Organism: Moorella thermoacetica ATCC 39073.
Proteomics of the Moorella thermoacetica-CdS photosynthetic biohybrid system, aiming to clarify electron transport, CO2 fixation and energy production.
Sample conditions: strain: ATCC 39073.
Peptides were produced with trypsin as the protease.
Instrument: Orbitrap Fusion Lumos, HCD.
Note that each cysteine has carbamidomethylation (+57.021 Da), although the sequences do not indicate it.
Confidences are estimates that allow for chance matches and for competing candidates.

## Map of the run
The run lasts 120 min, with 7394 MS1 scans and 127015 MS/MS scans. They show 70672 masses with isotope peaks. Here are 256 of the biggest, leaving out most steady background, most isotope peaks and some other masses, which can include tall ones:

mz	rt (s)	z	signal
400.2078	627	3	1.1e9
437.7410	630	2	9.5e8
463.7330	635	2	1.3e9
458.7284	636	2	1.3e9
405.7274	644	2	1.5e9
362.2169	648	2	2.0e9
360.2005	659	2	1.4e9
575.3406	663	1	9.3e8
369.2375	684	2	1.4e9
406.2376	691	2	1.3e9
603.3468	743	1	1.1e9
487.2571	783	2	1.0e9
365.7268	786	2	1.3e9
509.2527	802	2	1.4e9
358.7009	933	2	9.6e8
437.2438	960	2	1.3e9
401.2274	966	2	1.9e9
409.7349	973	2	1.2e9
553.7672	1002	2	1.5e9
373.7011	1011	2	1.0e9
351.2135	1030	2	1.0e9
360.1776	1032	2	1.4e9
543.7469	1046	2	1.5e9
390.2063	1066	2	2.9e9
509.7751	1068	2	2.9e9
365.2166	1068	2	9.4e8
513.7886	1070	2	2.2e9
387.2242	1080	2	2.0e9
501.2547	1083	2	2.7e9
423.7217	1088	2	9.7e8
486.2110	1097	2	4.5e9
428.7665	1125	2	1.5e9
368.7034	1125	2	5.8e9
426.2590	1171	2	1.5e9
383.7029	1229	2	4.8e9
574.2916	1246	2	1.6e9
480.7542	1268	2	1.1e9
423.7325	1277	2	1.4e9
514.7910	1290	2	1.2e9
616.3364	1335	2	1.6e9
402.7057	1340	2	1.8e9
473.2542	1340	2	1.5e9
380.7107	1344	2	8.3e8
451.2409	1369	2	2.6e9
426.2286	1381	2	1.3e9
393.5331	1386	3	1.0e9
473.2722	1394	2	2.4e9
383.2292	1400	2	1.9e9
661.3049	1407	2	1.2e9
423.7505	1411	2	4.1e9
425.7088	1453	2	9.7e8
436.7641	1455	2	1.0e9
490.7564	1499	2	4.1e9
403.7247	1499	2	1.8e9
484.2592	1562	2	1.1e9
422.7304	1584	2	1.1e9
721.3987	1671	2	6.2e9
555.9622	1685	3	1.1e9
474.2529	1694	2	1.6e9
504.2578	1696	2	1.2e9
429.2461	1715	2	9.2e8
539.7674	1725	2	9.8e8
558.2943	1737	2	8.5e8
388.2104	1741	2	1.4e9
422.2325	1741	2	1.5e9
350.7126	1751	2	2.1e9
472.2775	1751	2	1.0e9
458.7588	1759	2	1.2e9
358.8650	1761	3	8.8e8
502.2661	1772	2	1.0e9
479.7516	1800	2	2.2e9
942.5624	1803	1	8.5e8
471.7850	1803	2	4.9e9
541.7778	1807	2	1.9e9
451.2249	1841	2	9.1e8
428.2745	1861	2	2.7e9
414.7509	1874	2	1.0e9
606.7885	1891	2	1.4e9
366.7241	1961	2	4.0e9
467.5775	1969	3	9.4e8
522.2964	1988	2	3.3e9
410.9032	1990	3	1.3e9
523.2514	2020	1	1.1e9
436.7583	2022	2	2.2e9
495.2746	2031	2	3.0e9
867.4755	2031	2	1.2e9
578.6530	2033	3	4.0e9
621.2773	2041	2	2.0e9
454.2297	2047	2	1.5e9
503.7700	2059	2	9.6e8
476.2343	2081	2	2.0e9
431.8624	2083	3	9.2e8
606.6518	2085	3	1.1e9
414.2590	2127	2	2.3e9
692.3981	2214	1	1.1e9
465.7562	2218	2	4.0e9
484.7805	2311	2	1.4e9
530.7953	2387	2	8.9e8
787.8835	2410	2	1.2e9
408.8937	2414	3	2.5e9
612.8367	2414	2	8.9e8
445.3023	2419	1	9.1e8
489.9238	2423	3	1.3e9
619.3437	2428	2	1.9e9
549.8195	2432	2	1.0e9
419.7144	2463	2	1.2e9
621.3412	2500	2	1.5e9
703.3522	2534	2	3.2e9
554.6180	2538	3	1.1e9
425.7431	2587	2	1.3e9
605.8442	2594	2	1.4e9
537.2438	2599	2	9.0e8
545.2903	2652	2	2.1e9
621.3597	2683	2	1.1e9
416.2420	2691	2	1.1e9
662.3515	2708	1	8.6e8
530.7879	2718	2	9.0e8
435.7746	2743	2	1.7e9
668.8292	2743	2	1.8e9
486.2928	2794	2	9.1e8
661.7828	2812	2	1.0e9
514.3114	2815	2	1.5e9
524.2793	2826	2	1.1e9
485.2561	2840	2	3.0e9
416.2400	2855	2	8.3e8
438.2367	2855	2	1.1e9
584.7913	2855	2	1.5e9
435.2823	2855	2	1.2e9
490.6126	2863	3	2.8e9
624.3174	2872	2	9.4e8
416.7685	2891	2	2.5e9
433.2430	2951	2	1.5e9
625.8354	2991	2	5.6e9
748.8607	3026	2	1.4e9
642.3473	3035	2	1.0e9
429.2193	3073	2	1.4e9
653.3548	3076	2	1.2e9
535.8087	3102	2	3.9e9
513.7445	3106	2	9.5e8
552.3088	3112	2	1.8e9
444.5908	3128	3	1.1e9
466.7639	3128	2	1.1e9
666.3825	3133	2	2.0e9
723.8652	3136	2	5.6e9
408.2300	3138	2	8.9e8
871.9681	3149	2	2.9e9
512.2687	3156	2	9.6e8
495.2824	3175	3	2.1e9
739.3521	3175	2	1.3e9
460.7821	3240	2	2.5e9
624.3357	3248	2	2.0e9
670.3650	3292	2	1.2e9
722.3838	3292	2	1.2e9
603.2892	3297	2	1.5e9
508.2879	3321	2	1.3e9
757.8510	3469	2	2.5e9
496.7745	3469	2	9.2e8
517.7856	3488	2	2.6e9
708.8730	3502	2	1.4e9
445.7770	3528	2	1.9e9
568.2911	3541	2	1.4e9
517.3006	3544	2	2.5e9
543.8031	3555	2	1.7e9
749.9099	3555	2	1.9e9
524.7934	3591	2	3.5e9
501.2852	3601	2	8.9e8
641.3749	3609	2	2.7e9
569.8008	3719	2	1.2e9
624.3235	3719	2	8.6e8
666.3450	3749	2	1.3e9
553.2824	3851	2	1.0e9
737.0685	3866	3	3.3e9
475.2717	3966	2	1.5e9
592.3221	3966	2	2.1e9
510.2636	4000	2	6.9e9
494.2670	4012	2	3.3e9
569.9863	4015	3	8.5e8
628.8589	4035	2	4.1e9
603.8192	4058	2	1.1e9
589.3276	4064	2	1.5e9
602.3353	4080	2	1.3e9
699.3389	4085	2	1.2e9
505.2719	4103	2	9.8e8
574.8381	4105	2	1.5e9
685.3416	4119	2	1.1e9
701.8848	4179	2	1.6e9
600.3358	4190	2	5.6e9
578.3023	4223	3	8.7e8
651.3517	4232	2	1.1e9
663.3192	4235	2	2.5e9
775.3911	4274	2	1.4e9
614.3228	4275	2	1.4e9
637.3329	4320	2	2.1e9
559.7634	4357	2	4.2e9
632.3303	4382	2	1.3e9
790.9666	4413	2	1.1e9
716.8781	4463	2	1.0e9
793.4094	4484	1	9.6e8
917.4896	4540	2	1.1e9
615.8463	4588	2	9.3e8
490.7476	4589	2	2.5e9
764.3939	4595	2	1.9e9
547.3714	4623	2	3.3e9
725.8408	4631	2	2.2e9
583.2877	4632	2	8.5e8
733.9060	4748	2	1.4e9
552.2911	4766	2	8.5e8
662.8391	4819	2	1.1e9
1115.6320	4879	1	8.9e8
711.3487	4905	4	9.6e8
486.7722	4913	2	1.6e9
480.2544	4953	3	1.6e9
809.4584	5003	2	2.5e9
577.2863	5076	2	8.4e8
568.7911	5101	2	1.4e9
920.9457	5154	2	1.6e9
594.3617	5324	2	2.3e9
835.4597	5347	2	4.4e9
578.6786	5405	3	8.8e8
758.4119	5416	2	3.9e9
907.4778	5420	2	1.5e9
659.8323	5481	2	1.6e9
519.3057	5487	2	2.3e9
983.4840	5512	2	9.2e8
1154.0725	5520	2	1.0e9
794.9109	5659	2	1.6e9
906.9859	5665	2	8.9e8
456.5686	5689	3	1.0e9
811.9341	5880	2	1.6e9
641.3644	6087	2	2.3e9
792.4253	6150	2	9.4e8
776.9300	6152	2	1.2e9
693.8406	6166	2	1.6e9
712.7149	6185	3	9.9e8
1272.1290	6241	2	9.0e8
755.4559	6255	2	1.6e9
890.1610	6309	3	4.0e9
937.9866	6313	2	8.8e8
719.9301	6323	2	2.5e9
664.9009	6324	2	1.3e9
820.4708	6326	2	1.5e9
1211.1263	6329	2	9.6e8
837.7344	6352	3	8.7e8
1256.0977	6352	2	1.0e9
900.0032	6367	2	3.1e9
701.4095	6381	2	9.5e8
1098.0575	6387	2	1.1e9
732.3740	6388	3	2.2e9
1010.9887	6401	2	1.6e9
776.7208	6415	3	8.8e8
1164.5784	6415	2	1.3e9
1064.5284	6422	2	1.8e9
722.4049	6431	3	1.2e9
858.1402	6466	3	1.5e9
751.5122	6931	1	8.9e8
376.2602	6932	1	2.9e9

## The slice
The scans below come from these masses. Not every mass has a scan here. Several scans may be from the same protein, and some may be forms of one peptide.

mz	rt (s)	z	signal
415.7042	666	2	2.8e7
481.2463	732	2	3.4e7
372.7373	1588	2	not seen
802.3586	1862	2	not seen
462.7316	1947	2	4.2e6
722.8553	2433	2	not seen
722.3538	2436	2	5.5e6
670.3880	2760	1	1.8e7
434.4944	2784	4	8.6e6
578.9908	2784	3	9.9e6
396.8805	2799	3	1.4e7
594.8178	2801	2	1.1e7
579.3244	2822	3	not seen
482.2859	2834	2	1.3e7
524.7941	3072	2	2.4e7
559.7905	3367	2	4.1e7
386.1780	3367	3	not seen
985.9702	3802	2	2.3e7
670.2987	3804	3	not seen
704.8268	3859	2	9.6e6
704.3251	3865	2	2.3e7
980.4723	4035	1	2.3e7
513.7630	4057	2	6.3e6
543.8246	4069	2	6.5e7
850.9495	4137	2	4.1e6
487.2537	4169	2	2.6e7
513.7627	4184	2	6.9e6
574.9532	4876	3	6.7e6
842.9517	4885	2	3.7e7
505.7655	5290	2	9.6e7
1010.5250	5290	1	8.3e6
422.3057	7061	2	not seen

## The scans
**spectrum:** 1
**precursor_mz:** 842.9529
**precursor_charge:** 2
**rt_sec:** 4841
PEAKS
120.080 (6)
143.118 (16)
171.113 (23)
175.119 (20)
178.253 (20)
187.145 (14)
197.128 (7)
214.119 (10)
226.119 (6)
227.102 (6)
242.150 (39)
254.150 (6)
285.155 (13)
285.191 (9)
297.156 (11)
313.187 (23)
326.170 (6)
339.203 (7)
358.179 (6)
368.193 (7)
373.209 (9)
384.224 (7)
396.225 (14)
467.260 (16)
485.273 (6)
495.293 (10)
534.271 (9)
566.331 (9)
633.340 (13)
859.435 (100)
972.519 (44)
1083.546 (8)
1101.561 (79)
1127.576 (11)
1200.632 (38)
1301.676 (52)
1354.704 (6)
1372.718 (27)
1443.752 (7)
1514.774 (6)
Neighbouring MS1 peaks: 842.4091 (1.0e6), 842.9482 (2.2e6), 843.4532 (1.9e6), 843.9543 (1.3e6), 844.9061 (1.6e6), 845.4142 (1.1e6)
Sequence: AVAAATVELPEVMVER
Confidence in the match: very high
Also possible: none
From: Trigger factor (tig, Q2RL32)
Fragment ions: 175.119 [y1], 534.271 [y4], 633.340 [y5], 859.435 [y7], 972.519 [y8], 1101.561 [y9], 1200.632 [y10], 1301.676 [y11], 1372.718 [y12], 1443.752 [y13], 171.113 [b2], 242.150 [b3], 313.187 [b4], 384.224 [b5], 485.273 [b6], 1083.546 [y9-H2O], 1354.704 [y12-H2O], 467.260 [b6-H2O], 566.331 [b7-H2O], 143.118 [a2], 285.191 [a4], 214.119 [internal-AAA], 227.102 [internal-PE], 326.170 [internal-PEV]

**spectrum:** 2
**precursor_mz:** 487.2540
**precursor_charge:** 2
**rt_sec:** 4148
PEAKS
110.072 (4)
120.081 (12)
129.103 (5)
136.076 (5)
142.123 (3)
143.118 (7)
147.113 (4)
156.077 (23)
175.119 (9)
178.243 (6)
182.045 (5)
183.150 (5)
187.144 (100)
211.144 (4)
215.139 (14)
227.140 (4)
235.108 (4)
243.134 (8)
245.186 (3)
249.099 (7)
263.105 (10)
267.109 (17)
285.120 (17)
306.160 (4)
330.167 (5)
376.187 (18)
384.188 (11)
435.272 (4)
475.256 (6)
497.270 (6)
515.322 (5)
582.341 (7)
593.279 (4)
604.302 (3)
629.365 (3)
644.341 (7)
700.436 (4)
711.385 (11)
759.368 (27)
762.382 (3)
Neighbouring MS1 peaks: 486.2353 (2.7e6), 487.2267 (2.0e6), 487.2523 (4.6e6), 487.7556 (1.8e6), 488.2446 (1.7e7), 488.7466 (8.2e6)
Sequence: TIDFLVEH
Confidence in the match: very high
Also possible: none
From: Trigger factor (tig, Q2RL32)
Fragment ions: 156.077 [y1], 285.120 [y2], 384.188 [y3], 497.270 [y4], 644.341 [y5], 759.368 [y6], 215.139 [b2], 330.167 [b3], 267.109 [y2-H2O], 187.144 [a2], 235.108 [internal-DF-CO], 263.105 [internal-DF], 376.187 [internal-IDF], 475.256 [internal-DFLV], 110.072 [immonium H], 120.081 [immonium F]

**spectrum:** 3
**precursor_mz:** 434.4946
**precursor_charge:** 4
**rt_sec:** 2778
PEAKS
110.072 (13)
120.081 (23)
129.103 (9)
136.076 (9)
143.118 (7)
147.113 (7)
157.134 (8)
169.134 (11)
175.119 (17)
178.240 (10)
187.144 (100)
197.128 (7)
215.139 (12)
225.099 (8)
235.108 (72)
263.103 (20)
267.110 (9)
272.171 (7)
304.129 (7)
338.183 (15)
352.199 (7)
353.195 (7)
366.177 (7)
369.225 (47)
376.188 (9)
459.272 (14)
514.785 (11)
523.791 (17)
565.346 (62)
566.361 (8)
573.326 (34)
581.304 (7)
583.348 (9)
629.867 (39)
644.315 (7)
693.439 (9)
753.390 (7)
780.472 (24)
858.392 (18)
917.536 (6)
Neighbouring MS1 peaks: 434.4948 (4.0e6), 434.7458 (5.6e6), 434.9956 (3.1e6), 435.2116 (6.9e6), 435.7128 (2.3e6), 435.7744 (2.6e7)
Sequence: TIDFLVEHSKPVPPR
Confidence in the match: very high
Also possible: none
From: Trigger factor (tig, Q2RL32)
Fragment ions: 175.119 [y1], 272.171 [y2], 369.225 [y3], 565.346 [y5], 693.439 [y6], 780.472 [y7], 917.536 [y8], 459.272 [y8 2+], 523.791 [y9 2+], 573.326 [y10 2+], 629.867 [y11 2+], 215.139 [b2], 352.199 [y3-NH3], 514.785 [y9-H2O 2+], 197.128 [b2-H2O], 187.144 [a2], 225.099 [internal-HS], 235.108 [internal-DF-CO], 263.103 [internal-DF], 267.110 [internal-EH], 353.195 [internal-HSK], 366.177 [internal-VEH], 376.188 [internal-IDF], 110.072 [immonium H], 120.081 [immonium F]

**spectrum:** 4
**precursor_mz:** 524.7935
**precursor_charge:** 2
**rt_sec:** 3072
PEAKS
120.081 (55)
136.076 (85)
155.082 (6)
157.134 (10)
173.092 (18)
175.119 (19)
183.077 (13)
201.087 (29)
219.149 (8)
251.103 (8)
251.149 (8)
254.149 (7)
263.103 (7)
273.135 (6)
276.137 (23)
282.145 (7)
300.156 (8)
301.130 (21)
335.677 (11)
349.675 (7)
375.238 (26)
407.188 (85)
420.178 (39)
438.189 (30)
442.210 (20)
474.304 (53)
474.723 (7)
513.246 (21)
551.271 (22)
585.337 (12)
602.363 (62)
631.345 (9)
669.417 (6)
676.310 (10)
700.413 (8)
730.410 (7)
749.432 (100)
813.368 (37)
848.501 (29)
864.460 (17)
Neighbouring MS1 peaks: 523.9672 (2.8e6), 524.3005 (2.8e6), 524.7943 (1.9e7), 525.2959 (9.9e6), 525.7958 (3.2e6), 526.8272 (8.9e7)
Sequence: EAVFQVTVR
Confidence in the match: very high
Also possible: none
From: Trigger factor (tig, Q2RL32)
Fragment ions: 175.119 [y1], 375.238 [y3], 474.304 [y4], 602.363 [y5], 749.432 [y6], 848.501 [y7], 201.087 [b2], 300.156 [b3], 585.337 [y5-NH3], 183.077 [b2-H2O], 282.145 [b3-H2O], 173.092 [a2], 276.137 [internal-FQ], 120.081 [immonium F]

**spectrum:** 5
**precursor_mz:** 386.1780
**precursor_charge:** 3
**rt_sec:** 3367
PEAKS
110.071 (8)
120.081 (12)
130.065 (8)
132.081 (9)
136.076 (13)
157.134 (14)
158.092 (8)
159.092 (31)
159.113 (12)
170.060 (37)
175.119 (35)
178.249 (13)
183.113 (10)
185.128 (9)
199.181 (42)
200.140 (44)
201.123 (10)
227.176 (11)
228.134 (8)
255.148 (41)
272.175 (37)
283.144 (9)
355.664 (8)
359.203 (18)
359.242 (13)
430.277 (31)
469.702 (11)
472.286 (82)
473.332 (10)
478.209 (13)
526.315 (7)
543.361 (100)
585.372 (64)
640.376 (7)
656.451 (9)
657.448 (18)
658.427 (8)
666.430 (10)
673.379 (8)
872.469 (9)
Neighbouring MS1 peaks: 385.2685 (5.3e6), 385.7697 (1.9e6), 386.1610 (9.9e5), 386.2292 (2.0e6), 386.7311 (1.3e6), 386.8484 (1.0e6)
Sequence: none found

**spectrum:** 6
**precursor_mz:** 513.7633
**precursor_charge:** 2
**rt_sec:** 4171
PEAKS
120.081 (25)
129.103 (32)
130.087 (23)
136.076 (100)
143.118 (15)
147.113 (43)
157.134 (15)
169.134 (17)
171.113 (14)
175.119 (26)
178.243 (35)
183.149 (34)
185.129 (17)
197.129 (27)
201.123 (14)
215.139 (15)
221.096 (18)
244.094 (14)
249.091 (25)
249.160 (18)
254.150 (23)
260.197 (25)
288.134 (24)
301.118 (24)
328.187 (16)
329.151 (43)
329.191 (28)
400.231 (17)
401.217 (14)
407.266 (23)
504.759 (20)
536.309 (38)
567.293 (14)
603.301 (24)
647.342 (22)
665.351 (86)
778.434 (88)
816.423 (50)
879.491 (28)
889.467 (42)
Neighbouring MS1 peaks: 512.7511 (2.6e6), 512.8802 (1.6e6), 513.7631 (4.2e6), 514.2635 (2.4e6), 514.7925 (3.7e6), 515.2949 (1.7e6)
Sequence: M(+15.99)TLEEFLK
Confidence in the match: very high
Also possible: none
From: Trigger factor (tig, Q2RL32)
Fragment ions: 147.113 [y1], 260.197 [y2], 407.266 [y3], 536.309 [y4], 665.351 [y5], 778.434 [y6], 879.491 [y7], 249.091 [b2], 129.103 [y1-H2O], 130.087 [y1-NH3], 647.342 [y5-H2O], 221.096 [a2], 504.759 [precursor-H2O 2+], 120.081 [immonium F]

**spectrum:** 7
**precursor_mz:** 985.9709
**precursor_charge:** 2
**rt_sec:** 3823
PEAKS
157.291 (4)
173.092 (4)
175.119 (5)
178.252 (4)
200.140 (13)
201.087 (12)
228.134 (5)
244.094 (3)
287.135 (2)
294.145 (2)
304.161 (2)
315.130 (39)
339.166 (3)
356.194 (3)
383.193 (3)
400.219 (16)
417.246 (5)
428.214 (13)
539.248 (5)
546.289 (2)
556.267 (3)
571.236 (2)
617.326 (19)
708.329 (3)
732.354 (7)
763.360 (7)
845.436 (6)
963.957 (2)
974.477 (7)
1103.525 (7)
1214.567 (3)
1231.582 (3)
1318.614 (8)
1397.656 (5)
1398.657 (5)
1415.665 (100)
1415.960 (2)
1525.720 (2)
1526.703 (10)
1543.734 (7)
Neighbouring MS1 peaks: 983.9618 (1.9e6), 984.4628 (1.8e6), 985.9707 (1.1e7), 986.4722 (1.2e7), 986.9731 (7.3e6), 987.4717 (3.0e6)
Sequence: AENIQPSQEEIDAEIER
Confidence in the match: very high
Also possible: none
From: Trigger factor (tig, Q2RL32)
Fragment ions: 175.119 [y1], 304.161 [y2], 417.246 [y3], 546.289 [y4], 617.326 [y5], 732.354 [y6], 845.436 [y7], 974.477 [y8], 1103.525 [y9], 1231.582 [y10], 1318.614 [y11], 1415.665 [y12], 708.329 [y12 2+], 1543.734 [y13], 201.087 [b2], 315.130 [b3], 428.214 [b4], 556.267 [b5], 400.219 [y3-NH3], 1397.656 [y12-H2O], 1525.720 [y13-H2O], 1526.703 [y13-NH3], 763.360 [y13-H2O 2+], 539.248 [b5-NH3], 173.092 [a2], 287.135 [a3], 200.140 [internal-NI-CO], 228.134 [internal-NI], 244.094 [internal-EN], 356.194 [internal-NIQ], 571.236 [internal-PSQEE], 1398.657 [y12-H2O 13C]

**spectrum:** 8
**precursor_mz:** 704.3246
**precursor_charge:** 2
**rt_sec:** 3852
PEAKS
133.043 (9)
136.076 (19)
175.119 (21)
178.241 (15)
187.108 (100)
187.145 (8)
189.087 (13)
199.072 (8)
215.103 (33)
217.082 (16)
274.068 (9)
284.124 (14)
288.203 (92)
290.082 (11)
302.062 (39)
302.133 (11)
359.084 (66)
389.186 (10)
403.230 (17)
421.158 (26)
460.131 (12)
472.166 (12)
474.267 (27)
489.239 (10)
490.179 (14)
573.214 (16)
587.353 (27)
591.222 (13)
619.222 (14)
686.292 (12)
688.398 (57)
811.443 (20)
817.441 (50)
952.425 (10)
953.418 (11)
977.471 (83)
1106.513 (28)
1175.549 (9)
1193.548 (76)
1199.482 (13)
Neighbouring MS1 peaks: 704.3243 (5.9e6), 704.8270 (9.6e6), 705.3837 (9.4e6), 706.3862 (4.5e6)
Sequence: DVSECETLADLR
Confidence in the match: very high
Also possible: none
From: Trigger factor (tig, Q2RL32)
Fragment ions: 175.119 [y1], 288.203 [y2], 403.230 [y3], 474.267 [y4], 587.353 [y5], 688.398 [y6], 817.441 [y7], 977.471 [y8], 489.239 [y8 2+], 1106.513 [y9], 1193.548 [y10], 215.103 [b2], 302.133 [b3], 284.124 [b3-H2O], 187.108 [a2], 189.087 [internal-SE-CO], 199.072 [internal-SE-H2O], 217.082 [internal-SE], 290.082 [internal-EC], 133.043 [immonium C(cam)]

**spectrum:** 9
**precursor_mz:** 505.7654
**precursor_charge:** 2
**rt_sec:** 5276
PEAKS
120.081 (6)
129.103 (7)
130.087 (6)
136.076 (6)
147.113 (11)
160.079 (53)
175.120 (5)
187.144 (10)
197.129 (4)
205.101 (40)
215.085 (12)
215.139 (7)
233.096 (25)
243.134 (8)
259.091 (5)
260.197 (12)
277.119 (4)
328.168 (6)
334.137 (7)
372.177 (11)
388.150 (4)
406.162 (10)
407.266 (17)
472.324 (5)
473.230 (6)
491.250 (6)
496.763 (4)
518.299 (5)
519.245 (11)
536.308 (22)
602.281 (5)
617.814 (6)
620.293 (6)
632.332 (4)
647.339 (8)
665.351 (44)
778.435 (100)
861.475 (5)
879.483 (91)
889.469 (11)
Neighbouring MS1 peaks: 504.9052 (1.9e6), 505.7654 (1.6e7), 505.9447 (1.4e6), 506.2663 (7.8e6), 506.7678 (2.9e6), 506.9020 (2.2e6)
Against scan 6, this peptide measures about 16.00 Da lighter. The peaks in common include scan 6's y1, y2, y3, y4, y5, y6 and y7. Shifted by that mass: scan 6's b2 to 233.096.
Sequence: MTLEEFLK
Confidence in the match: very high
Also possible: none
From: Trigger factor (tig, Q2RL32)
Fragment ions: 147.113 [y1], 260.197 [y2], 407.266 [y3], 536.308 [y4], 665.351 [y5], 778.435 [y6], 879.483 [y7], 233.096 [b2], 129.103 [y1-H2O], 130.087 [y1-NH3], 518.299 [y4-H2O], 647.339 [y5-H2O], 861.475 [y7-H2O], 215.085 [b2-H2O], 328.168 [b3-H2O], 205.101 [a2], 496.763 [precursor-H2O 2+], 187.144 [internal-TL-CO], 197.129 [internal-TL-H2O], 215.139 [internal-TL], 243.134 [internal-LE], 259.091 [internal-EE], 277.119 [internal-EF], 372.177 [internal-LEE], 388.150 [internal-EEF-H2O], 406.162 [internal-EEF], 519.245 [internal-LEEF], 120.081 [immonium F]

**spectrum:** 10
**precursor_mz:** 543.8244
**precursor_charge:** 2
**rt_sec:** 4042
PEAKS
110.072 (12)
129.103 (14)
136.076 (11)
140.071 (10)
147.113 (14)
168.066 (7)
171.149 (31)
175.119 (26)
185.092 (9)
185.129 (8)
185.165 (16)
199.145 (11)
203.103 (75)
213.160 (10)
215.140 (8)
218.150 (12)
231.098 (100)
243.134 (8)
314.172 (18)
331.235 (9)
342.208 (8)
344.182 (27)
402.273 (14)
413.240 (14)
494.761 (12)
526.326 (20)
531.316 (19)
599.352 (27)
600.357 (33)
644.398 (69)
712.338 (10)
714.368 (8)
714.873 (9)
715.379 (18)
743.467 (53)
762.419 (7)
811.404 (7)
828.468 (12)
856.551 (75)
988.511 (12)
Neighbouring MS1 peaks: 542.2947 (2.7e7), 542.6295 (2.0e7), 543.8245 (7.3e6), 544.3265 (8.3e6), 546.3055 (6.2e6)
Sequence: TELVLEAIAK
Confidence in the match: very high
Also possible: none
From: Trigger factor (tig, Q2RL32)
Fragment ions: 147.113 [y1], 218.150 [y2], 331.235 [y3], 402.273 [y4], 531.316 [y5], 644.398 [y6], 743.467 [y7], 856.551 [y8], 231.098 [b2], 344.182 [b3], 129.103 [y1-H2O], 203.103 [a2], 185.129 [internal-AI], 185.165 [internal-LV-CO], 213.160 [internal-LV], 215.140 [internal-EL-CO], 243.134 [internal-EL], 314.172 [internal-LEA], 413.240 [internal-VLEA]

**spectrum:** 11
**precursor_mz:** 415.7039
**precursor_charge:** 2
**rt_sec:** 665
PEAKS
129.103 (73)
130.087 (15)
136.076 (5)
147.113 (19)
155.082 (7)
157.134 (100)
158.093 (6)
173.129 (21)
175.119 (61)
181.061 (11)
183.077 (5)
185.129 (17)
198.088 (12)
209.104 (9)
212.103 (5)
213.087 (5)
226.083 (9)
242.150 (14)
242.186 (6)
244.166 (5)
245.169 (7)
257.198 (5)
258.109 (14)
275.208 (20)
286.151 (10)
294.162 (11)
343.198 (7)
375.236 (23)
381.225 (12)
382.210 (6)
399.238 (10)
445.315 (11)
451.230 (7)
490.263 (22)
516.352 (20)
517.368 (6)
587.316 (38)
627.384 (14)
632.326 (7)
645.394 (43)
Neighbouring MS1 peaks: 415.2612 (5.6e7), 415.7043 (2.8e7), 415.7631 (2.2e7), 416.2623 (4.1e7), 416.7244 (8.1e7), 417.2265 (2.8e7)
Sequence: QDPDTVR
Confidence in the match: very high
Also possible: none
From: Trigger factor (tig, Q2RL32)
Fragment ions: 175.119 [y1], 375.236 [y3], 490.263 [y4], 587.316 [y5], 294.162 [y5 2+], 158.093 [y1-NH3], 226.083 [b2-H2O]

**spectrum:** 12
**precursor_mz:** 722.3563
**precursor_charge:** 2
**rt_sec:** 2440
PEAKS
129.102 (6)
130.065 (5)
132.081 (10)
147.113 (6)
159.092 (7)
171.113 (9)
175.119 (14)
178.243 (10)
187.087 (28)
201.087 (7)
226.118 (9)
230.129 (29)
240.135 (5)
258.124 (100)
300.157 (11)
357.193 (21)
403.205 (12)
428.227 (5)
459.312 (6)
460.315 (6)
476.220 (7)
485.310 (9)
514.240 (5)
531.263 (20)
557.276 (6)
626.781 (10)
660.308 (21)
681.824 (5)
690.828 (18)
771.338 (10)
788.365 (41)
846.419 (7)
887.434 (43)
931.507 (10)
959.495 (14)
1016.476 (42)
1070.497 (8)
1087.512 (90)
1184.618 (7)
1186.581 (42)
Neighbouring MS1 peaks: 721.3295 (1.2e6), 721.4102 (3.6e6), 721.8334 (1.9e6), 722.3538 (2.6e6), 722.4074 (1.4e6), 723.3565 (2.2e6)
Sequence: AWVAEVQEQGGNR
Confidence in the match: very high
Also possible: none
From: 2-oxoglutarate ferredoxin oxidoreductase, beta subunit (Moth_1985, Q2RH06)
Fragment ions: 175.119 [y1], 403.205 [y4], 531.263 [y5], 660.308 [y6], 788.365 [y7], 887.434 [y8], 1016.476 [y9], 1087.512 [y10], 1186.581 [y11], 258.124 [b2], 357.193 [b3], 428.227 [b4], 557.276 [b5], 514.240 [y5-NH3], 771.338 [y7-NH3], 1070.497 [y10-NH3], 230.129 [a2], 171.113 [internal-VA], 201.087 [internal-AE], 300.157 [internal-VAE], 159.092 [immonium W]

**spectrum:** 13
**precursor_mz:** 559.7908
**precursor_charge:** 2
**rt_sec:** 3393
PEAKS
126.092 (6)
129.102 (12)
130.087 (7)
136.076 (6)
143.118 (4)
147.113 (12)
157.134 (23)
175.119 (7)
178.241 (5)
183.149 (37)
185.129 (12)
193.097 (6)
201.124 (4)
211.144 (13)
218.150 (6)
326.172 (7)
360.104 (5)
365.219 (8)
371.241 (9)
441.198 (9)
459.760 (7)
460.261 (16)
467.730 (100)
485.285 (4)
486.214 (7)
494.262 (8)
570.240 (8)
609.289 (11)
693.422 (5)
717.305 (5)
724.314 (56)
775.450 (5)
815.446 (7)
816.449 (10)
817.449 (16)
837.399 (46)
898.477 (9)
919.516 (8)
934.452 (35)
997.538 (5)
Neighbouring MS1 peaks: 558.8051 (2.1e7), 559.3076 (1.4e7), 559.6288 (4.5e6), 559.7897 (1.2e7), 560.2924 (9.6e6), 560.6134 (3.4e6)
Sequence: LAPLDDEFAK
Confidence in the match: very high
Also possible: none
From: Trigger factor (tig, Q2RL32)
Fragment ions: 147.113 [y1], 218.150 [y2], 365.219 [y3], 494.262 [y4], 609.289 [y5], 724.314 [y6], 837.399 [y7], 934.452 [y8], 467.730 [y8 2+], 185.129 [b2], 129.102 [y1-H2O], 130.087 [y1-NH3], 201.124 [y2-NH3], 157.134 [a2], 183.149 [internal-PL-CO], 211.144 [internal-PL], 326.172 [internal-PLD], 360.104 [internal-DDE], 441.198 [internal-PLDD], 570.240 [internal-PLDDE], 717.305 [internal-PLDDEF]

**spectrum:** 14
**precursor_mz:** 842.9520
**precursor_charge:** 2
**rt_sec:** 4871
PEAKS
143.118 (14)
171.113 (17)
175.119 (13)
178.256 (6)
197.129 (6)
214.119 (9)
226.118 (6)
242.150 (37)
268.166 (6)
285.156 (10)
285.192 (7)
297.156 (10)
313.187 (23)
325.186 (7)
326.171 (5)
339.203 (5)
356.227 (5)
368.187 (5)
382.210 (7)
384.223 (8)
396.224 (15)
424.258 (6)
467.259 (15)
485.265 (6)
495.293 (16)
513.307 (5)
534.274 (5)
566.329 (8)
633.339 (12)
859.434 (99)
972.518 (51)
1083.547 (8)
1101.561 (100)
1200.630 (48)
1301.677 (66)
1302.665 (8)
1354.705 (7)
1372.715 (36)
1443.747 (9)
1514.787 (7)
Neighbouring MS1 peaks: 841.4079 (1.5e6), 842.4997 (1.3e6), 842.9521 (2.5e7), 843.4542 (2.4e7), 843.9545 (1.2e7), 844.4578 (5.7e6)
The same precursor as scan 1 and at about the same time. Shared peaks include scan 1's y5, y7, y8, y9, y10, y11, y12 and y13.
Sequence: AVAAATVELPEVMVER
Confidence in the match: very high
Also possible: none
From: Trigger factor (tig, Q2RL32)
Fragment ions: 175.119 [y1], 534.274 [y4], 633.339 [y5], 859.434 [y7], 972.518 [y8], 1101.561 [y9], 1200.630 [y10], 1301.677 [y11], 1372.715 [y12], 1443.747 [y13], 1514.787 [y14], 171.113 [b2], 242.150 [b3], 313.187 [b4], 384.223 [b5], 1083.547 [y9-H2O], 1354.705 [y12-H2O], 467.259 [b6-H2O], 566.329 [b7-H2O], 143.118 [a2], 285.192 [a4], 356.227 [a5], 214.119 [internal-AAA], 326.171 [internal-PEV]

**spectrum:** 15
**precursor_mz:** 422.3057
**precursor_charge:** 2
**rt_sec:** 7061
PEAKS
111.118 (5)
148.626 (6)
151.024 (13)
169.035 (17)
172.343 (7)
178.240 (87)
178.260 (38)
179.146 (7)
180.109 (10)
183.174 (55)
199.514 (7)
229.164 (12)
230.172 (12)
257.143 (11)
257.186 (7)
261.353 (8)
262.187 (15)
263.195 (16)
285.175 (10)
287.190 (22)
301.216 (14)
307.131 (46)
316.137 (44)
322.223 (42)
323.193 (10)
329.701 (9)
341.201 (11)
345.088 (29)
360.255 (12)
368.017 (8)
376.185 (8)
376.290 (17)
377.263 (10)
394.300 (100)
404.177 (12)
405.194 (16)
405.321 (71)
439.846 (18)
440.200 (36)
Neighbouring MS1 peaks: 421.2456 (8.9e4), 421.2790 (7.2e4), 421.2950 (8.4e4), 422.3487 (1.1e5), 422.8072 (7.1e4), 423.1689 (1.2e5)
Sequence: none found

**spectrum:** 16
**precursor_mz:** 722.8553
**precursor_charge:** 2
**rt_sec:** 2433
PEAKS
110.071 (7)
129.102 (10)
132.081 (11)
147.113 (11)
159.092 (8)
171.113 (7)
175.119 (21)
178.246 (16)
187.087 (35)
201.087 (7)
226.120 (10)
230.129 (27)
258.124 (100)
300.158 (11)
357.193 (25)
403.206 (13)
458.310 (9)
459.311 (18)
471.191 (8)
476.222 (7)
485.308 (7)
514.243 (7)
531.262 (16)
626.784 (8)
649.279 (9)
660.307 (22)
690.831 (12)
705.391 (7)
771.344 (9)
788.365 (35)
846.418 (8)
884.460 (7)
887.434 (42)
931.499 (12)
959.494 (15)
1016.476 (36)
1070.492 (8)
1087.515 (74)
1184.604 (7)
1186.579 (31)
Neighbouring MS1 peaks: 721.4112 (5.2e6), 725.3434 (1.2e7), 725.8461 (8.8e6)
Sequence: AWVAEVQEQGGNR via the M+1 peak
Confidence in the match: very high
Also possible: none
From: 2-oxoglutarate ferredoxin oxidoreductase, beta subunit (Moth_1985, Q2RH06)
Fragment ions: 175.119 [y1], 403.206 [y4], 531.262 [y5], 660.307 [y6], 788.365 [y7], 887.434 [y8], 1016.476 [y9], 1087.515 [y10], 1186.579 [y11], 258.124 [b2], 357.193 [b3], 514.243 [y5-NH3], 771.344 [y7-NH3], 1070.492 [y10-NH3], 230.129 [a2], 171.113 [internal-VA], 201.087 [internal-AE], 300.158 [internal-VAE], 159.092 [immonium W]

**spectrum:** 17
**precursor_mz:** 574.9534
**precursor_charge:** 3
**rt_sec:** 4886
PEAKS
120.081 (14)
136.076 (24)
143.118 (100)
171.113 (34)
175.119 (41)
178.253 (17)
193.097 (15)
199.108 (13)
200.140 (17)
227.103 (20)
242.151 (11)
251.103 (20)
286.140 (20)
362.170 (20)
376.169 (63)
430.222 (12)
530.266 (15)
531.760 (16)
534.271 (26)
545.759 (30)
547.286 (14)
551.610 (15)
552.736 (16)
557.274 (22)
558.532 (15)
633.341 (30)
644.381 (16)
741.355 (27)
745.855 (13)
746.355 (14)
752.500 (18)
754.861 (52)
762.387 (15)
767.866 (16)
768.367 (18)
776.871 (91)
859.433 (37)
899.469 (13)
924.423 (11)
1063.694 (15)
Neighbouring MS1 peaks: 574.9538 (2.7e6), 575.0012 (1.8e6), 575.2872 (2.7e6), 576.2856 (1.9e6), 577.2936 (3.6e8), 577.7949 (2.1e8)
Sequence: AVAAATVELPEVMVER plus a calcium ion in place of two protons (+37.947 Da), site not determined
Confidence in the match: low
Also possible: none
From: Trigger factor (tig, Q2RL32), if the peptide is right
Fragment ions: 175.119 [y1], 534.271 [y4], 633.341 [y5], 762.387 [y6], 859.433 [y7], 430.222 [y7 2+], 741.355 [y13 2+], 776.871 [y14 2+], 171.113 [b2], 242.151 [b3], 767.866 [y14-H2O 2+], 768.367 [y14-NH3 2+], 143.118 [a2], 199.108 [internal-PE-CO], 227.103 [internal-PE]

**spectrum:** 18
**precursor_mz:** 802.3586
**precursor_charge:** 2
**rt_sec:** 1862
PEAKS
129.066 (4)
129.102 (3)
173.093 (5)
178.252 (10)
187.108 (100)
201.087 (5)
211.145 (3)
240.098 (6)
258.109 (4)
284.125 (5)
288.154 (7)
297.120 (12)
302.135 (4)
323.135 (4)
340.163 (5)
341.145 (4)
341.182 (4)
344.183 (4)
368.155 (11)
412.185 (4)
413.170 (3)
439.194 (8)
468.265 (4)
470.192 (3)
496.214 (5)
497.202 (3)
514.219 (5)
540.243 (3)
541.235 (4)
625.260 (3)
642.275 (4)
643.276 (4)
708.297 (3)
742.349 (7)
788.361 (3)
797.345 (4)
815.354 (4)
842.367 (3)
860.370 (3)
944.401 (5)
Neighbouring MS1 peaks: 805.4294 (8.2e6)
Sequence: EQGAAGETAETAEATPA
Confidence in the match: high
Also possible: none
From: Trigger factor (tig, Q2RL32)
Fragment ions: 187.108 [y2], 288.154 [y3], 258.109 [b2], 514.219 [b6], 643.276 [b7], 815.354 [b9], 944.401 [b10], 341.182 [y4-H2O], 240.098 [b2-H2O], 297.120 [b3-H2O], 368.155 [b4-H2O], 439.194 [b5-H2O], 496.214 [b6-H2O], 497.202 [b6-NH3], 625.260 [b7-H2O], 797.345 [b9-H2O], 129.066 [internal-GA], 173.093 [internal-TA], 201.087 [internal-AE], 284.125 [internal-ETA-H2O], 302.135 [internal-ETA]

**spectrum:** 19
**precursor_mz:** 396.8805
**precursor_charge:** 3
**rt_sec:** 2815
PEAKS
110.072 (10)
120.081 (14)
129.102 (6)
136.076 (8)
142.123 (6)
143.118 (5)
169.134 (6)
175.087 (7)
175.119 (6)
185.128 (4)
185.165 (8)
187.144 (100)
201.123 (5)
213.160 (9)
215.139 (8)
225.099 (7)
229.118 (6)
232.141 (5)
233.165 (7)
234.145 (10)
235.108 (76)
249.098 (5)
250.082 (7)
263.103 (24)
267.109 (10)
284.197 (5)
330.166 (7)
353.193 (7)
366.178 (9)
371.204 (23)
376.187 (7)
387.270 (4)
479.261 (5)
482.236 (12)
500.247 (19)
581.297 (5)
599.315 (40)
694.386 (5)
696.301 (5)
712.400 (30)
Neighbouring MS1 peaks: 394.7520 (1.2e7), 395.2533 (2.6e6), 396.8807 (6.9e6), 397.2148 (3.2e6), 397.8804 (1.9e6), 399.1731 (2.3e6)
Compared with scan 2, the neutral mass is about 215.13 Da heavier. Recurring here: that scan's b2 and b3. Shifted by that mass: scan 2's y1 to 371.204 (y3 here), y2 to 500.247 (y4 here), y3 to 599.315 (y5 here), y4 to 712.400 (y6 here).
Sequence: TIDFLVEHSK
Confidence in the match: very high
Also possible: none
From: Trigger factor (tig, Q2RL32)
Fragment ions: 234.145 [y2], 371.204 [y3], 500.247 [y4], 599.315 [y5], 712.400 [y6], 215.139 [b2], 330.166 [b3], 129.102 [y1-H2O], 353.193 [y3-H2O], 482.236 [y4-H2O], 694.386 [y6-H2O], 187.144 [a2], 185.165 [internal-LV-CO], 201.123 [internal-ID-CO], 213.160 [internal-LV], 225.099 [internal-HS], 229.118 [internal-ID], 235.108 [internal-DF-CO], 249.098 [internal-EH-H2O], 263.103 [internal-DF], 267.109 [internal-EH], 366.178 [internal-VEH], 376.187 [internal-IDF], 479.261 [internal-LVEH], 110.072 [immonium H], 120.081 [immonium F]

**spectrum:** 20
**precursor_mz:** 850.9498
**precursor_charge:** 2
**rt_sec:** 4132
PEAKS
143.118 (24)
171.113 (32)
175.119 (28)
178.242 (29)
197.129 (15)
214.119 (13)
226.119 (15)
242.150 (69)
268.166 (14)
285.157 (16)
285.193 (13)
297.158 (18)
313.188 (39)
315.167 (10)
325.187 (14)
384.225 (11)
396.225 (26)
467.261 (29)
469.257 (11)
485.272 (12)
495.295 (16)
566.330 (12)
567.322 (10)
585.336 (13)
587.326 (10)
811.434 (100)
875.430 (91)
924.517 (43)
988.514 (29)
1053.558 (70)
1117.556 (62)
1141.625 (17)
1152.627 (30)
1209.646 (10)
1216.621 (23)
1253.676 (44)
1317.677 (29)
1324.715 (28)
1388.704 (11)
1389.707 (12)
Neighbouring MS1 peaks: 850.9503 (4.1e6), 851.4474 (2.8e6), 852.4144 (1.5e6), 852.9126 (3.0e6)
Relative to scan 1, this peptide measures about 15.99 Da heavier. Recurring here: scan 1's b2, b3, b4, b5, b6 and y1. Moved by the same mass: scan 1's y7 to 875.430, y8 to 988.514, y9 to 1117.556, y10 to 1216.621, y11 to 1317.677.
Sequence: AVAAATVELPEVM(+15.99)VER
Confidence in the match: very high
Also possible: none
From: Trigger factor (tig, Q2RL32)
Fragment ions: 175.119 [y1], 875.430 [y7], 988.514 [y8], 1117.556 [y9], 1216.621 [y10], 1317.677 [y11], 1388.704 [y12], 171.113 [b2], 242.150 [b3], 313.188 [b4], 384.225 [b5], 485.272 [b6], 585.336 [y5-CH4SO], 811.434 [y7-CH4SO], 924.517 [y8-CH4SO], 1053.558 [y9-CH4SO], 1152.627 [y10-CH4SO], 1253.676 [y11-CH4SO], 1324.715 [y12-CH4SO], 467.261 [b6-H2O], 566.330 [b7-H2O], 143.118 [a2], 285.193 [a4], 214.119 [internal-AAA], 315.167 [internal-AAAT], 1389.707 [y12 13C]

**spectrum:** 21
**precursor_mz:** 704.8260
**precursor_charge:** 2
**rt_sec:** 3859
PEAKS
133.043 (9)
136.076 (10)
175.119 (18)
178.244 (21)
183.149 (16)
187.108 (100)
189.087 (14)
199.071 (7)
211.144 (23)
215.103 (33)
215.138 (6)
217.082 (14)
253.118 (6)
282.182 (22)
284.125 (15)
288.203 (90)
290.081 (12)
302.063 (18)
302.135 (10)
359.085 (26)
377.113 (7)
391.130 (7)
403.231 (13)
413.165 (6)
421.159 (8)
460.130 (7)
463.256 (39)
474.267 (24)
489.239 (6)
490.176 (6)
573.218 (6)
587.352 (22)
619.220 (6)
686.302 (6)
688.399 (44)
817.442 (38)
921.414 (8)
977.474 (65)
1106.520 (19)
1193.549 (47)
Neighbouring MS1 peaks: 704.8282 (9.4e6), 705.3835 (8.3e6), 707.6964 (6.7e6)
Sequence: DVSECETLADLR via the M+1 peak
Confidence in the match: very high
Also possible: none
From: Trigger factor (tig, Q2RL32)
Fragment ions: 175.119 [y1], 288.203 [y2], 403.231 [y3], 474.267 [y4], 587.352 [y5], 688.399 [y6], 817.442 [y7], 977.474 [y8], 489.239 [y8 2+], 1106.520 [y9], 1193.549 [y10], 215.103 [b2], 302.135 [b3], 284.125 [b3-H2O], 413.165 [b4-H2O], 187.108 [a2], 189.087 [internal-SE-CO], 199.071 [internal-SE-H2O], 215.138 [internal-TL], 217.082 [internal-SE], 290.081 [internal-EC], 377.113 [internal-SEC], 391.130 [internal-CET], 133.043 [immonium C(cam)]

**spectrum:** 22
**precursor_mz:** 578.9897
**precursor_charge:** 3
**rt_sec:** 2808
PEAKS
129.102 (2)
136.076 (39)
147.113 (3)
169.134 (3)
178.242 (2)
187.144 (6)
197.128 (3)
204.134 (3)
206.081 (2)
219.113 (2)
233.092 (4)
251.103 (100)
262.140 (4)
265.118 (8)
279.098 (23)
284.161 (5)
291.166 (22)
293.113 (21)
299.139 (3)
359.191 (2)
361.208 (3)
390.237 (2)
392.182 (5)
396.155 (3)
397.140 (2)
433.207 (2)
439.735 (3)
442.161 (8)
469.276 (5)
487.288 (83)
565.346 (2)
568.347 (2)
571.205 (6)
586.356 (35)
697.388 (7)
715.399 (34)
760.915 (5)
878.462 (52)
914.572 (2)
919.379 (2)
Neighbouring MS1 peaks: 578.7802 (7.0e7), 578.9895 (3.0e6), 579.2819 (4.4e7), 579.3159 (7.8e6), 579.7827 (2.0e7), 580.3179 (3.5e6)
Sequence: TIDFLVEHSKPVPPR
Confidence in the match: low
Also possible: none
From: Trigger factor (tig, Q2RL32), if the peptide is right
Fragment ions: 565.346 [y5], 760.915 [y13 2+], 197.128 [b2-H2O], 187.144 [a2]
Probably co-isolated: DYYEVPVSGK (2+), giving 147.113 [y1], 204.134 [y2], 279.098 [b2], 291.166 [y3], 390.237 [y4], 442.161 [b3], 487.288 [y5], 571.205 [b4], 586.356 [y6], 715.399 [y7], 878.462 [y8]

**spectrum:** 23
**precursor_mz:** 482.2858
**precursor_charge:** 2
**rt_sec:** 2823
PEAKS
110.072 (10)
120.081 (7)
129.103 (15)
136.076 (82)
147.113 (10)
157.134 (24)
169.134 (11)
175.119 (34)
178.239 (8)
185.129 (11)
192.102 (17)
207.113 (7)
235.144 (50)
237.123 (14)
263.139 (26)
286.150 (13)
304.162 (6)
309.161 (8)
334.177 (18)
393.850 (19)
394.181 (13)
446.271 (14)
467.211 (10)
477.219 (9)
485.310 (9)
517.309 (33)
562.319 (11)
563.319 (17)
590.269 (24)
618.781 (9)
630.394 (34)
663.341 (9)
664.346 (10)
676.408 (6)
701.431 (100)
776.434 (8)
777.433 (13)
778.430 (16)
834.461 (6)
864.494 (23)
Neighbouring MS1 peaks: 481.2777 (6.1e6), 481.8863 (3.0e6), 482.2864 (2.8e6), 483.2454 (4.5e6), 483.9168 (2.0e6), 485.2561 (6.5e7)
Sequence: VYALATGLR
Confidence in the match: very high
Also possible: none
From: 2-oxoglutarate ferredoxin oxidoreductase, beta subunit (Moth_1985, Q2RH06)
Fragment ions: 175.119 [y1], 446.271 [y4], 517.309 [y5], 630.394 [y6], 701.431 [y7], 864.494 [y8], 263.139 [b2], 334.177 [b3], 235.144 [a2], 157.134 [internal-AL-CO], 185.129 [internal-AL], 136.076 [immonium Y]

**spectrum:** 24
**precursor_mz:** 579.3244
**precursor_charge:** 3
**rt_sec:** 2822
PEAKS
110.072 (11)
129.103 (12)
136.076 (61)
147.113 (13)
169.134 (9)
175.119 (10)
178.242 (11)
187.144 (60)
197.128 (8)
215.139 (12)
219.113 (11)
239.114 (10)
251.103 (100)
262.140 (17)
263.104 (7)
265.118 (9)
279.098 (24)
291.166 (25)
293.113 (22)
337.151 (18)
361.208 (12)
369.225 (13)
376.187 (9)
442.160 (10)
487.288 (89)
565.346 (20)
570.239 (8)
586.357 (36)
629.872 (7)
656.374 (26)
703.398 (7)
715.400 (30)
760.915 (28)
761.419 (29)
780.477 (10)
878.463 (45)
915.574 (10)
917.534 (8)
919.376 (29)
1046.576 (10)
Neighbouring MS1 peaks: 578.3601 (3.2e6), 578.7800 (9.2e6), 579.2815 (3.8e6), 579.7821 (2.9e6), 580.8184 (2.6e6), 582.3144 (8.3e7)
Sequence: TIDFLVEHSKPVPPR via the M+1 peak
Confidence in the match: very high
Also possible: none
From: Trigger factor (tig, Q2RL32)
Fragment ions: 175.119 [y1], 369.225 [y3], 565.346 [y5], 780.477 [y7], 917.534 [y8], 1046.576 [y9], 629.872 [y11 2+], 703.398 [y12 2+], 760.915 [y13 2+], 215.139 [b2], 197.128 [b2-H2O], 187.144 [a2], 376.187 [internal-IDF], 110.072 [immonium H], 761.419 [y13 2+ 13C]

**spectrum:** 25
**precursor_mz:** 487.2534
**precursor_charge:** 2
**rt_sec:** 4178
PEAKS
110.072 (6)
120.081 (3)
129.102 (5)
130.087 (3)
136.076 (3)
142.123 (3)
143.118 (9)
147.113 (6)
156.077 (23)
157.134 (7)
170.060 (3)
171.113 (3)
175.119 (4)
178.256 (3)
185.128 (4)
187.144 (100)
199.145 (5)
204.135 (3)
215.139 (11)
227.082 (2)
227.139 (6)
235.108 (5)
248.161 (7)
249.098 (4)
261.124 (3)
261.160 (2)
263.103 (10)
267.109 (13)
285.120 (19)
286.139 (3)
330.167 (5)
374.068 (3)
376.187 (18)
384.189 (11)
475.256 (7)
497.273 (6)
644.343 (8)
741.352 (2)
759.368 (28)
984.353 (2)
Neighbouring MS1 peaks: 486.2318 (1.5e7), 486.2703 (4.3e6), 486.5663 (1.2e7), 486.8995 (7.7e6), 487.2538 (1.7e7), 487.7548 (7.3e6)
The same precursor as scan 2 and at about the same time. Shared peaks include scan 2's b2, b3, y1, y2, y3, y4, y5 and y6.
Sequence: TIDFLVEH
Confidence in the match: very high
Also possible: none
From: Trigger factor (tig, Q2RL32)
Fragment ions: 156.077 [y1], 285.120 [y2], 384.189 [y3], 497.273 [y4], 644.343 [y5], 759.368 [y6], 215.139 [b2], 330.167 [b3], 267.109 [y2-H2O], 741.352 [y6-H2O], 187.144 [a2], 235.108 [internal-DF-CO], 261.160 [internal-FL], 263.103 [internal-DF], 376.187 [internal-IDF], 475.256 [internal-DFLV], 110.072 [immonium H], 120.081 [immonium F]

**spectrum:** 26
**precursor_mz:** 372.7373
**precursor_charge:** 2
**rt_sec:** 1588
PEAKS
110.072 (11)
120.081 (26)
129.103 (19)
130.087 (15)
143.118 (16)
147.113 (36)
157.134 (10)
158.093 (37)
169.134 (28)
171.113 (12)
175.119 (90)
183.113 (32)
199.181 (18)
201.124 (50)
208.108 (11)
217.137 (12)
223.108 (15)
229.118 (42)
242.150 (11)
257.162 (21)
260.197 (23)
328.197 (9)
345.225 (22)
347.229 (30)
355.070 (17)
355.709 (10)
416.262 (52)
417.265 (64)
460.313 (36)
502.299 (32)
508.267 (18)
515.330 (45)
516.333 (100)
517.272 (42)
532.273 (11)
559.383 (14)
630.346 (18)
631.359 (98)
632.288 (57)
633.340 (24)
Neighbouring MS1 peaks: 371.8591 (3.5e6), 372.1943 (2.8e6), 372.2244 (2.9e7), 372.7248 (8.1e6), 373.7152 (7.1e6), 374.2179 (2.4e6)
Sequence: NAVLSIK
Confidence in the match: high
Also possible: none
From: 2-oxoglutarate ferredoxin oxidoreductase, beta subunit (Moth_1985, Q2RH06)
Fragment ions: 147.113 [y1], 260.197 [y2], 347.229 [y3], 460.313 [y4], 559.383 [y5], 129.103 [y1-H2O], 130.087 [y1-NH3], 158.093 [a2], 257.162 [a3]

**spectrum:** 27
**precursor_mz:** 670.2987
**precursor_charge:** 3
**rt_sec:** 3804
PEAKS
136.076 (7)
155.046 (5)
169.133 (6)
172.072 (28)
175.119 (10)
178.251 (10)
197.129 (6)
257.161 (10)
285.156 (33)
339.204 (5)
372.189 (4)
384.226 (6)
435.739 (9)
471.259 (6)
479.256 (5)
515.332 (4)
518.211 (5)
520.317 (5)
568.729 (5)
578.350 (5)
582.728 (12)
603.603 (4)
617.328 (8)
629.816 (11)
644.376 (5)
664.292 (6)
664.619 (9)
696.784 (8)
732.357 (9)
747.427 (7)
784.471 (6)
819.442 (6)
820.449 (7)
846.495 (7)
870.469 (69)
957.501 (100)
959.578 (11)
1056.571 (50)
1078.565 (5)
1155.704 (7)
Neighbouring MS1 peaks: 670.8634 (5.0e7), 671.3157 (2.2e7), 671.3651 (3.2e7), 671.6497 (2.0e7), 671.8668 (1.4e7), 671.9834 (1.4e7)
Sequence: AENIQPSQEEIDAEIER plus a calcium ion in place of two protons (+37.947 Da), site not determined
Confidence in the match: low
Also possible: none
From: Trigger factor (tig, Q2RL32), if the peptide is right
Fragment ions: 175.119 [y1], 617.328 [y5], 732.357 [y6], 603.603 [y15 3+], 664.292 [precursor-H2O 3+], 664.619 [precursor-NH3 3+]

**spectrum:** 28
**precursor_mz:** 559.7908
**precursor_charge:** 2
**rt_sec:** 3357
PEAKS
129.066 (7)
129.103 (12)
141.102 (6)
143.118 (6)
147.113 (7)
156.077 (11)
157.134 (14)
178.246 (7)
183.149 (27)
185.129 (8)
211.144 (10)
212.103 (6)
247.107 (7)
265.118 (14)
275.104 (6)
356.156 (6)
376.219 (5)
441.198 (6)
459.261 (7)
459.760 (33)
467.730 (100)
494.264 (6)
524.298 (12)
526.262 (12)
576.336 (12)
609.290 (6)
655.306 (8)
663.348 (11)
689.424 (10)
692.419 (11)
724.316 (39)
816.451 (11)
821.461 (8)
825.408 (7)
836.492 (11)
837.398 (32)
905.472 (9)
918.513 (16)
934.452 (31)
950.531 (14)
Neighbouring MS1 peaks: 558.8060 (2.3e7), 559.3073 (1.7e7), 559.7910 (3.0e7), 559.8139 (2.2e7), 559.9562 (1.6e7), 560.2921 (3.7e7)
Same precursor as scan 13. The peaks in common include that scan's b2, y1, y4, y5, y6, y7, y8 and y8 2+.
Sequence: LAPLDDEFAK
Confidence in the match: very high
Also possible: none
From: Trigger factor (tig, Q2RL32)
Fragment ions: 147.113 [y1], 494.264 [y4], 609.290 [y5], 724.316 [y6], 837.398 [y7], 934.452 [y8], 467.730 [y8 2+], 185.129 [b2], 129.103 [y1-H2O], 157.134 [a2], 183.149 [internal-PL-CO], 211.144 [internal-PL], 441.198 [internal-PLDD]

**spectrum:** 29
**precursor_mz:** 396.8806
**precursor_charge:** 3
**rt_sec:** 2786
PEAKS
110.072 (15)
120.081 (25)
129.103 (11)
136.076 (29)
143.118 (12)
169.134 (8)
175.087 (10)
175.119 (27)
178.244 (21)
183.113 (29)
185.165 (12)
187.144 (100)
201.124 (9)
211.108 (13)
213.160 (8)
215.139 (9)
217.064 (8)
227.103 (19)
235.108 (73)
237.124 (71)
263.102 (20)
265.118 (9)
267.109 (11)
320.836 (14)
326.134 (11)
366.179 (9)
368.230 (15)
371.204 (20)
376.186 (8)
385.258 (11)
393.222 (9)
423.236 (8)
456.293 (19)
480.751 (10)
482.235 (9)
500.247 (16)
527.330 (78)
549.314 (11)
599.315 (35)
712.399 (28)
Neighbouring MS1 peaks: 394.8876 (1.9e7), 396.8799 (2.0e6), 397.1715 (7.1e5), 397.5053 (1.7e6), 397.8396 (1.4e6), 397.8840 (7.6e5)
The same precursor as scan 19 and at about the same time. Shared peaks include that scan's b2, y3, y4, y5 and y6.
Sequence: TIDFLVEHSK
Confidence in the match: very high
Also possible: none
From: Trigger factor (tig, Q2RL32)
Fragment ions: 371.204 [y3], 500.247 [y4], 599.315 [y5], 712.399 [y6], 215.139 [b2], 129.103 [y1-H2O], 482.235 [y4-H2O], 187.144 [a2], 366.179 [internal-VEH], 376.186 [internal-IDF], 110.072 [immonium H], 120.081 [immonium F]

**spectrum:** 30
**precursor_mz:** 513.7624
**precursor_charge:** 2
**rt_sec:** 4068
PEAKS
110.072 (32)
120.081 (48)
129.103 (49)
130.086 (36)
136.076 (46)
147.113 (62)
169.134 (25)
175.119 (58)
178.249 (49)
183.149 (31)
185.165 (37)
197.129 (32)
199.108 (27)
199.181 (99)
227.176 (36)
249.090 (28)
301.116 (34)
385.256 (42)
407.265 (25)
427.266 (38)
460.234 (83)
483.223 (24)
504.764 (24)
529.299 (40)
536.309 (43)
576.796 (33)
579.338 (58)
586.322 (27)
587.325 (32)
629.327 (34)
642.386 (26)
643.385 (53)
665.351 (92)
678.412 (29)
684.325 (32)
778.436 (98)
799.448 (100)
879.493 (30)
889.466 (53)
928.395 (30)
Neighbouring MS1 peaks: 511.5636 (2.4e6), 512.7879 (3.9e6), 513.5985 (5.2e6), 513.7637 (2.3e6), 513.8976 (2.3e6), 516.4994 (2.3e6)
The same precursor as scan 6, but 2 min earlier. Shared peaks include scan 6's b2, y1, y3, y4, y5 and y6.
Sequence: M(+15.99)TLEEFLK
Confidence in the match: very high
Also possible: none
From: Trigger factor (tig, Q2RL32)
Fragment ions: 147.113 [y1], 407.265 [y3], 536.309 [y4], 665.351 [y5], 778.436 [y6], 249.090 [b2], 129.103 [y1-H2O], 130.086 [y1-NH3], 120.081 [immonium F]

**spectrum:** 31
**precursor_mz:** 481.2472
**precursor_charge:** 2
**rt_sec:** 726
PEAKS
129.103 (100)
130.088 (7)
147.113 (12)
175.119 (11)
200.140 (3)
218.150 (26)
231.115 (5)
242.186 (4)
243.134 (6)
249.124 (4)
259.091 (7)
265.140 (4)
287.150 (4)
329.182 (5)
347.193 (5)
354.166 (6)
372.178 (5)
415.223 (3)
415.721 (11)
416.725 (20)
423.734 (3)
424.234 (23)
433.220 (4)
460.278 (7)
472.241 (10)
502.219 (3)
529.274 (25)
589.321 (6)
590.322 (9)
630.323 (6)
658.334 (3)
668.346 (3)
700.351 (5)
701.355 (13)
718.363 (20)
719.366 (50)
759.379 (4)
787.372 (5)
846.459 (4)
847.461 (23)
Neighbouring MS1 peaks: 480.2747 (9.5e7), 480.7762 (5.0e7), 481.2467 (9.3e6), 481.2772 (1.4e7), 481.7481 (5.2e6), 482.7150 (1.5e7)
Sequence: EFRPGAER
Confidence in the match: high
Also possible: none
From: Trigger factor (tig, Q2RL32)
Fragment ions: 175.119 [y1], 529.274 [y5], 265.140 [y5 2+], 416.725 [y7 2+], 433.220 [b3], 658.334 [b6], 787.372 [b7], 668.346 [y6-NH3], 249.124 [a2], 759.379 [a7], 472.241 [precursor-H2O 2+]
Probably co-isolated: IKEELEAK (2+), giving 147.113 [y1], 218.150 [y2], 242.186 [b2], 347.193 [y3], 460.278 [y4], 589.321 [y5], 718.363 [y6], 846.459 [y7]

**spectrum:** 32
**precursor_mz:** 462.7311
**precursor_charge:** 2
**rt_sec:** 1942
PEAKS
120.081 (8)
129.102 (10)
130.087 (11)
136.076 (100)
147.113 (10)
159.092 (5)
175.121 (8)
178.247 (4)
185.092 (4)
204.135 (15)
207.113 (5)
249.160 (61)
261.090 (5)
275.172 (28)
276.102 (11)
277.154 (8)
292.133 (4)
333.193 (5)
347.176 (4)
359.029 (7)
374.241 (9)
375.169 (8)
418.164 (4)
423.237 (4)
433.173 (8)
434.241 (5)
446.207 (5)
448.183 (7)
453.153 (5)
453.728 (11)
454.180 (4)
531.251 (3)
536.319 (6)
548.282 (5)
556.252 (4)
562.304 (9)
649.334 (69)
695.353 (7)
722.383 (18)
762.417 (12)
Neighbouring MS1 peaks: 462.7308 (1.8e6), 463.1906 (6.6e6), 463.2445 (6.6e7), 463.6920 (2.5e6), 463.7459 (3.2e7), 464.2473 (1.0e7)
Sequence: QTFNTWK
Confidence in the match: high
Also possible: none
From: 2-oxoglutarate ferredoxin oxidoreductase, beta subunit (Moth_1985, Q2RH06)
Fragment ions: 147.113 [y1], 333.193 [y2], 434.241 [y3], 548.282 [y4], 695.353 [y5], 129.102 [y1-H2O], 130.087 [y1-NH3], 453.728 [precursor-H2O 2+], 120.081 [immonium F], 159.092 [immonium W]
Probably co-isolated: YLSGMVAGK (2+), giving 204.135 [y2], 275.172 [y3], 277.154 [b2], 374.241 [y4], 562.304 [y6], 649.334 [y7], 762.417 [y8]

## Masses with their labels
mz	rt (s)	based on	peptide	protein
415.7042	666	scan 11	QDPDTVR	tig
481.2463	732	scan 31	EFRPGAER	tig
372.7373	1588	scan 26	NAVLSIK	2-oxoglutarate ferredoxin oxidoreductase, beta subunit (Q2RH06)
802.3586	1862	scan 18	EQGAAGETAETAEATPA	tig
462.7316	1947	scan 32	QTFNTWK	2-oxoglutarate ferredoxin oxidoreductase, beta subunit (Q2RH06)
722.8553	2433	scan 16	AWVAEVQEQGGNR via the M+1 peak	2-oxoglutarate ferredoxin oxidoreductase, beta subunit (Q2RH06)
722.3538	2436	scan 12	AWVAEVQEQGGNR	2-oxoglutarate ferredoxin oxidoreductase, beta subunit (Q2RH06)
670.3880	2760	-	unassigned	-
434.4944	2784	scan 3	TIDFLVEHSKPVPPR	tig
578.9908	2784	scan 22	TIDFLVEHSKPVPPR (uncertain)	tig, if the peptide is right
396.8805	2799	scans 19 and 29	TIDFLVEHSK	tig
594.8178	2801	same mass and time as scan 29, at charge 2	TIDFLVEHSK	tig
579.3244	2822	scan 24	TIDFLVEHSKPVPPR via the M+1 peak	tig
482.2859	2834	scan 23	VYALATGLR	2-oxoglutarate ferredoxin oxidoreductase, beta subunit (Q2RH06)
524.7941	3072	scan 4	EAVFQVTVR	tig
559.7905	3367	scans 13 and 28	LAPLDDEFAK	tig
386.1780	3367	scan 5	unassigned	-
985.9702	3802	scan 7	AENIQPSQEEIDAEIER	tig
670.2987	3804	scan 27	AENIQPSQEEIDAEIER + a calcium ion in place of two protons (+37.947 Da) (site open) (only a guess)	tig, if the peptide is right
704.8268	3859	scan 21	DVSECETLADLR via the M+1 peak	tig
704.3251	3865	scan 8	DVSECETLADLR	tig
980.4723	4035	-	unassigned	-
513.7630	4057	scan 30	M(+15.99)TLEEFLK	tig
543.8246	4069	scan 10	TELVLEAIAK	tig
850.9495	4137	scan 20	AVAAATVELPEVM(+15.99)VER	tig
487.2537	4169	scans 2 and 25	TIDFLVEH	tig
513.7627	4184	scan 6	M(+15.99)TLEEFLK	tig
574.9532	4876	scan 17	AVAAATVELPEVMVER plus a calcium ion in place of two protons (+37.947 Da), site not determined (only a guess)	tig, if the peptide is right
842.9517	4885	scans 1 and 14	AVAAATVELPEVMVER	tig
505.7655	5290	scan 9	MTLEEFLK	tig
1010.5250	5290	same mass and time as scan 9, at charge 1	MTLEEFLK	tig
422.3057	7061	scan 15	unassigned	-

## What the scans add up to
- Scans 1, 2, 3, 4, 6, 7, 8, 9, 10, 11, 13, 14, 18, 19, 20, 21, 24, 25, 28, 29, 30 and 31: 13 peptides of Trigger factor (tig, Q2RL32). These scans cover residues 232-240, 247-268, 295-310, 328-335, 347-354, 358-384, 391-397 and 415-446 of its 446 residues. Scans 17, 22 and 27 may belong here too.
- Scans 12, 16, 23, 26 and 32: 4 peptides of 2-oxoglutarate ferredoxin oxidoreductase, beta subunit (Moth_1985, Q2RH06). These scans cover residues 57-63, 74-82, 186-192 and 269-281 of its 281 residues.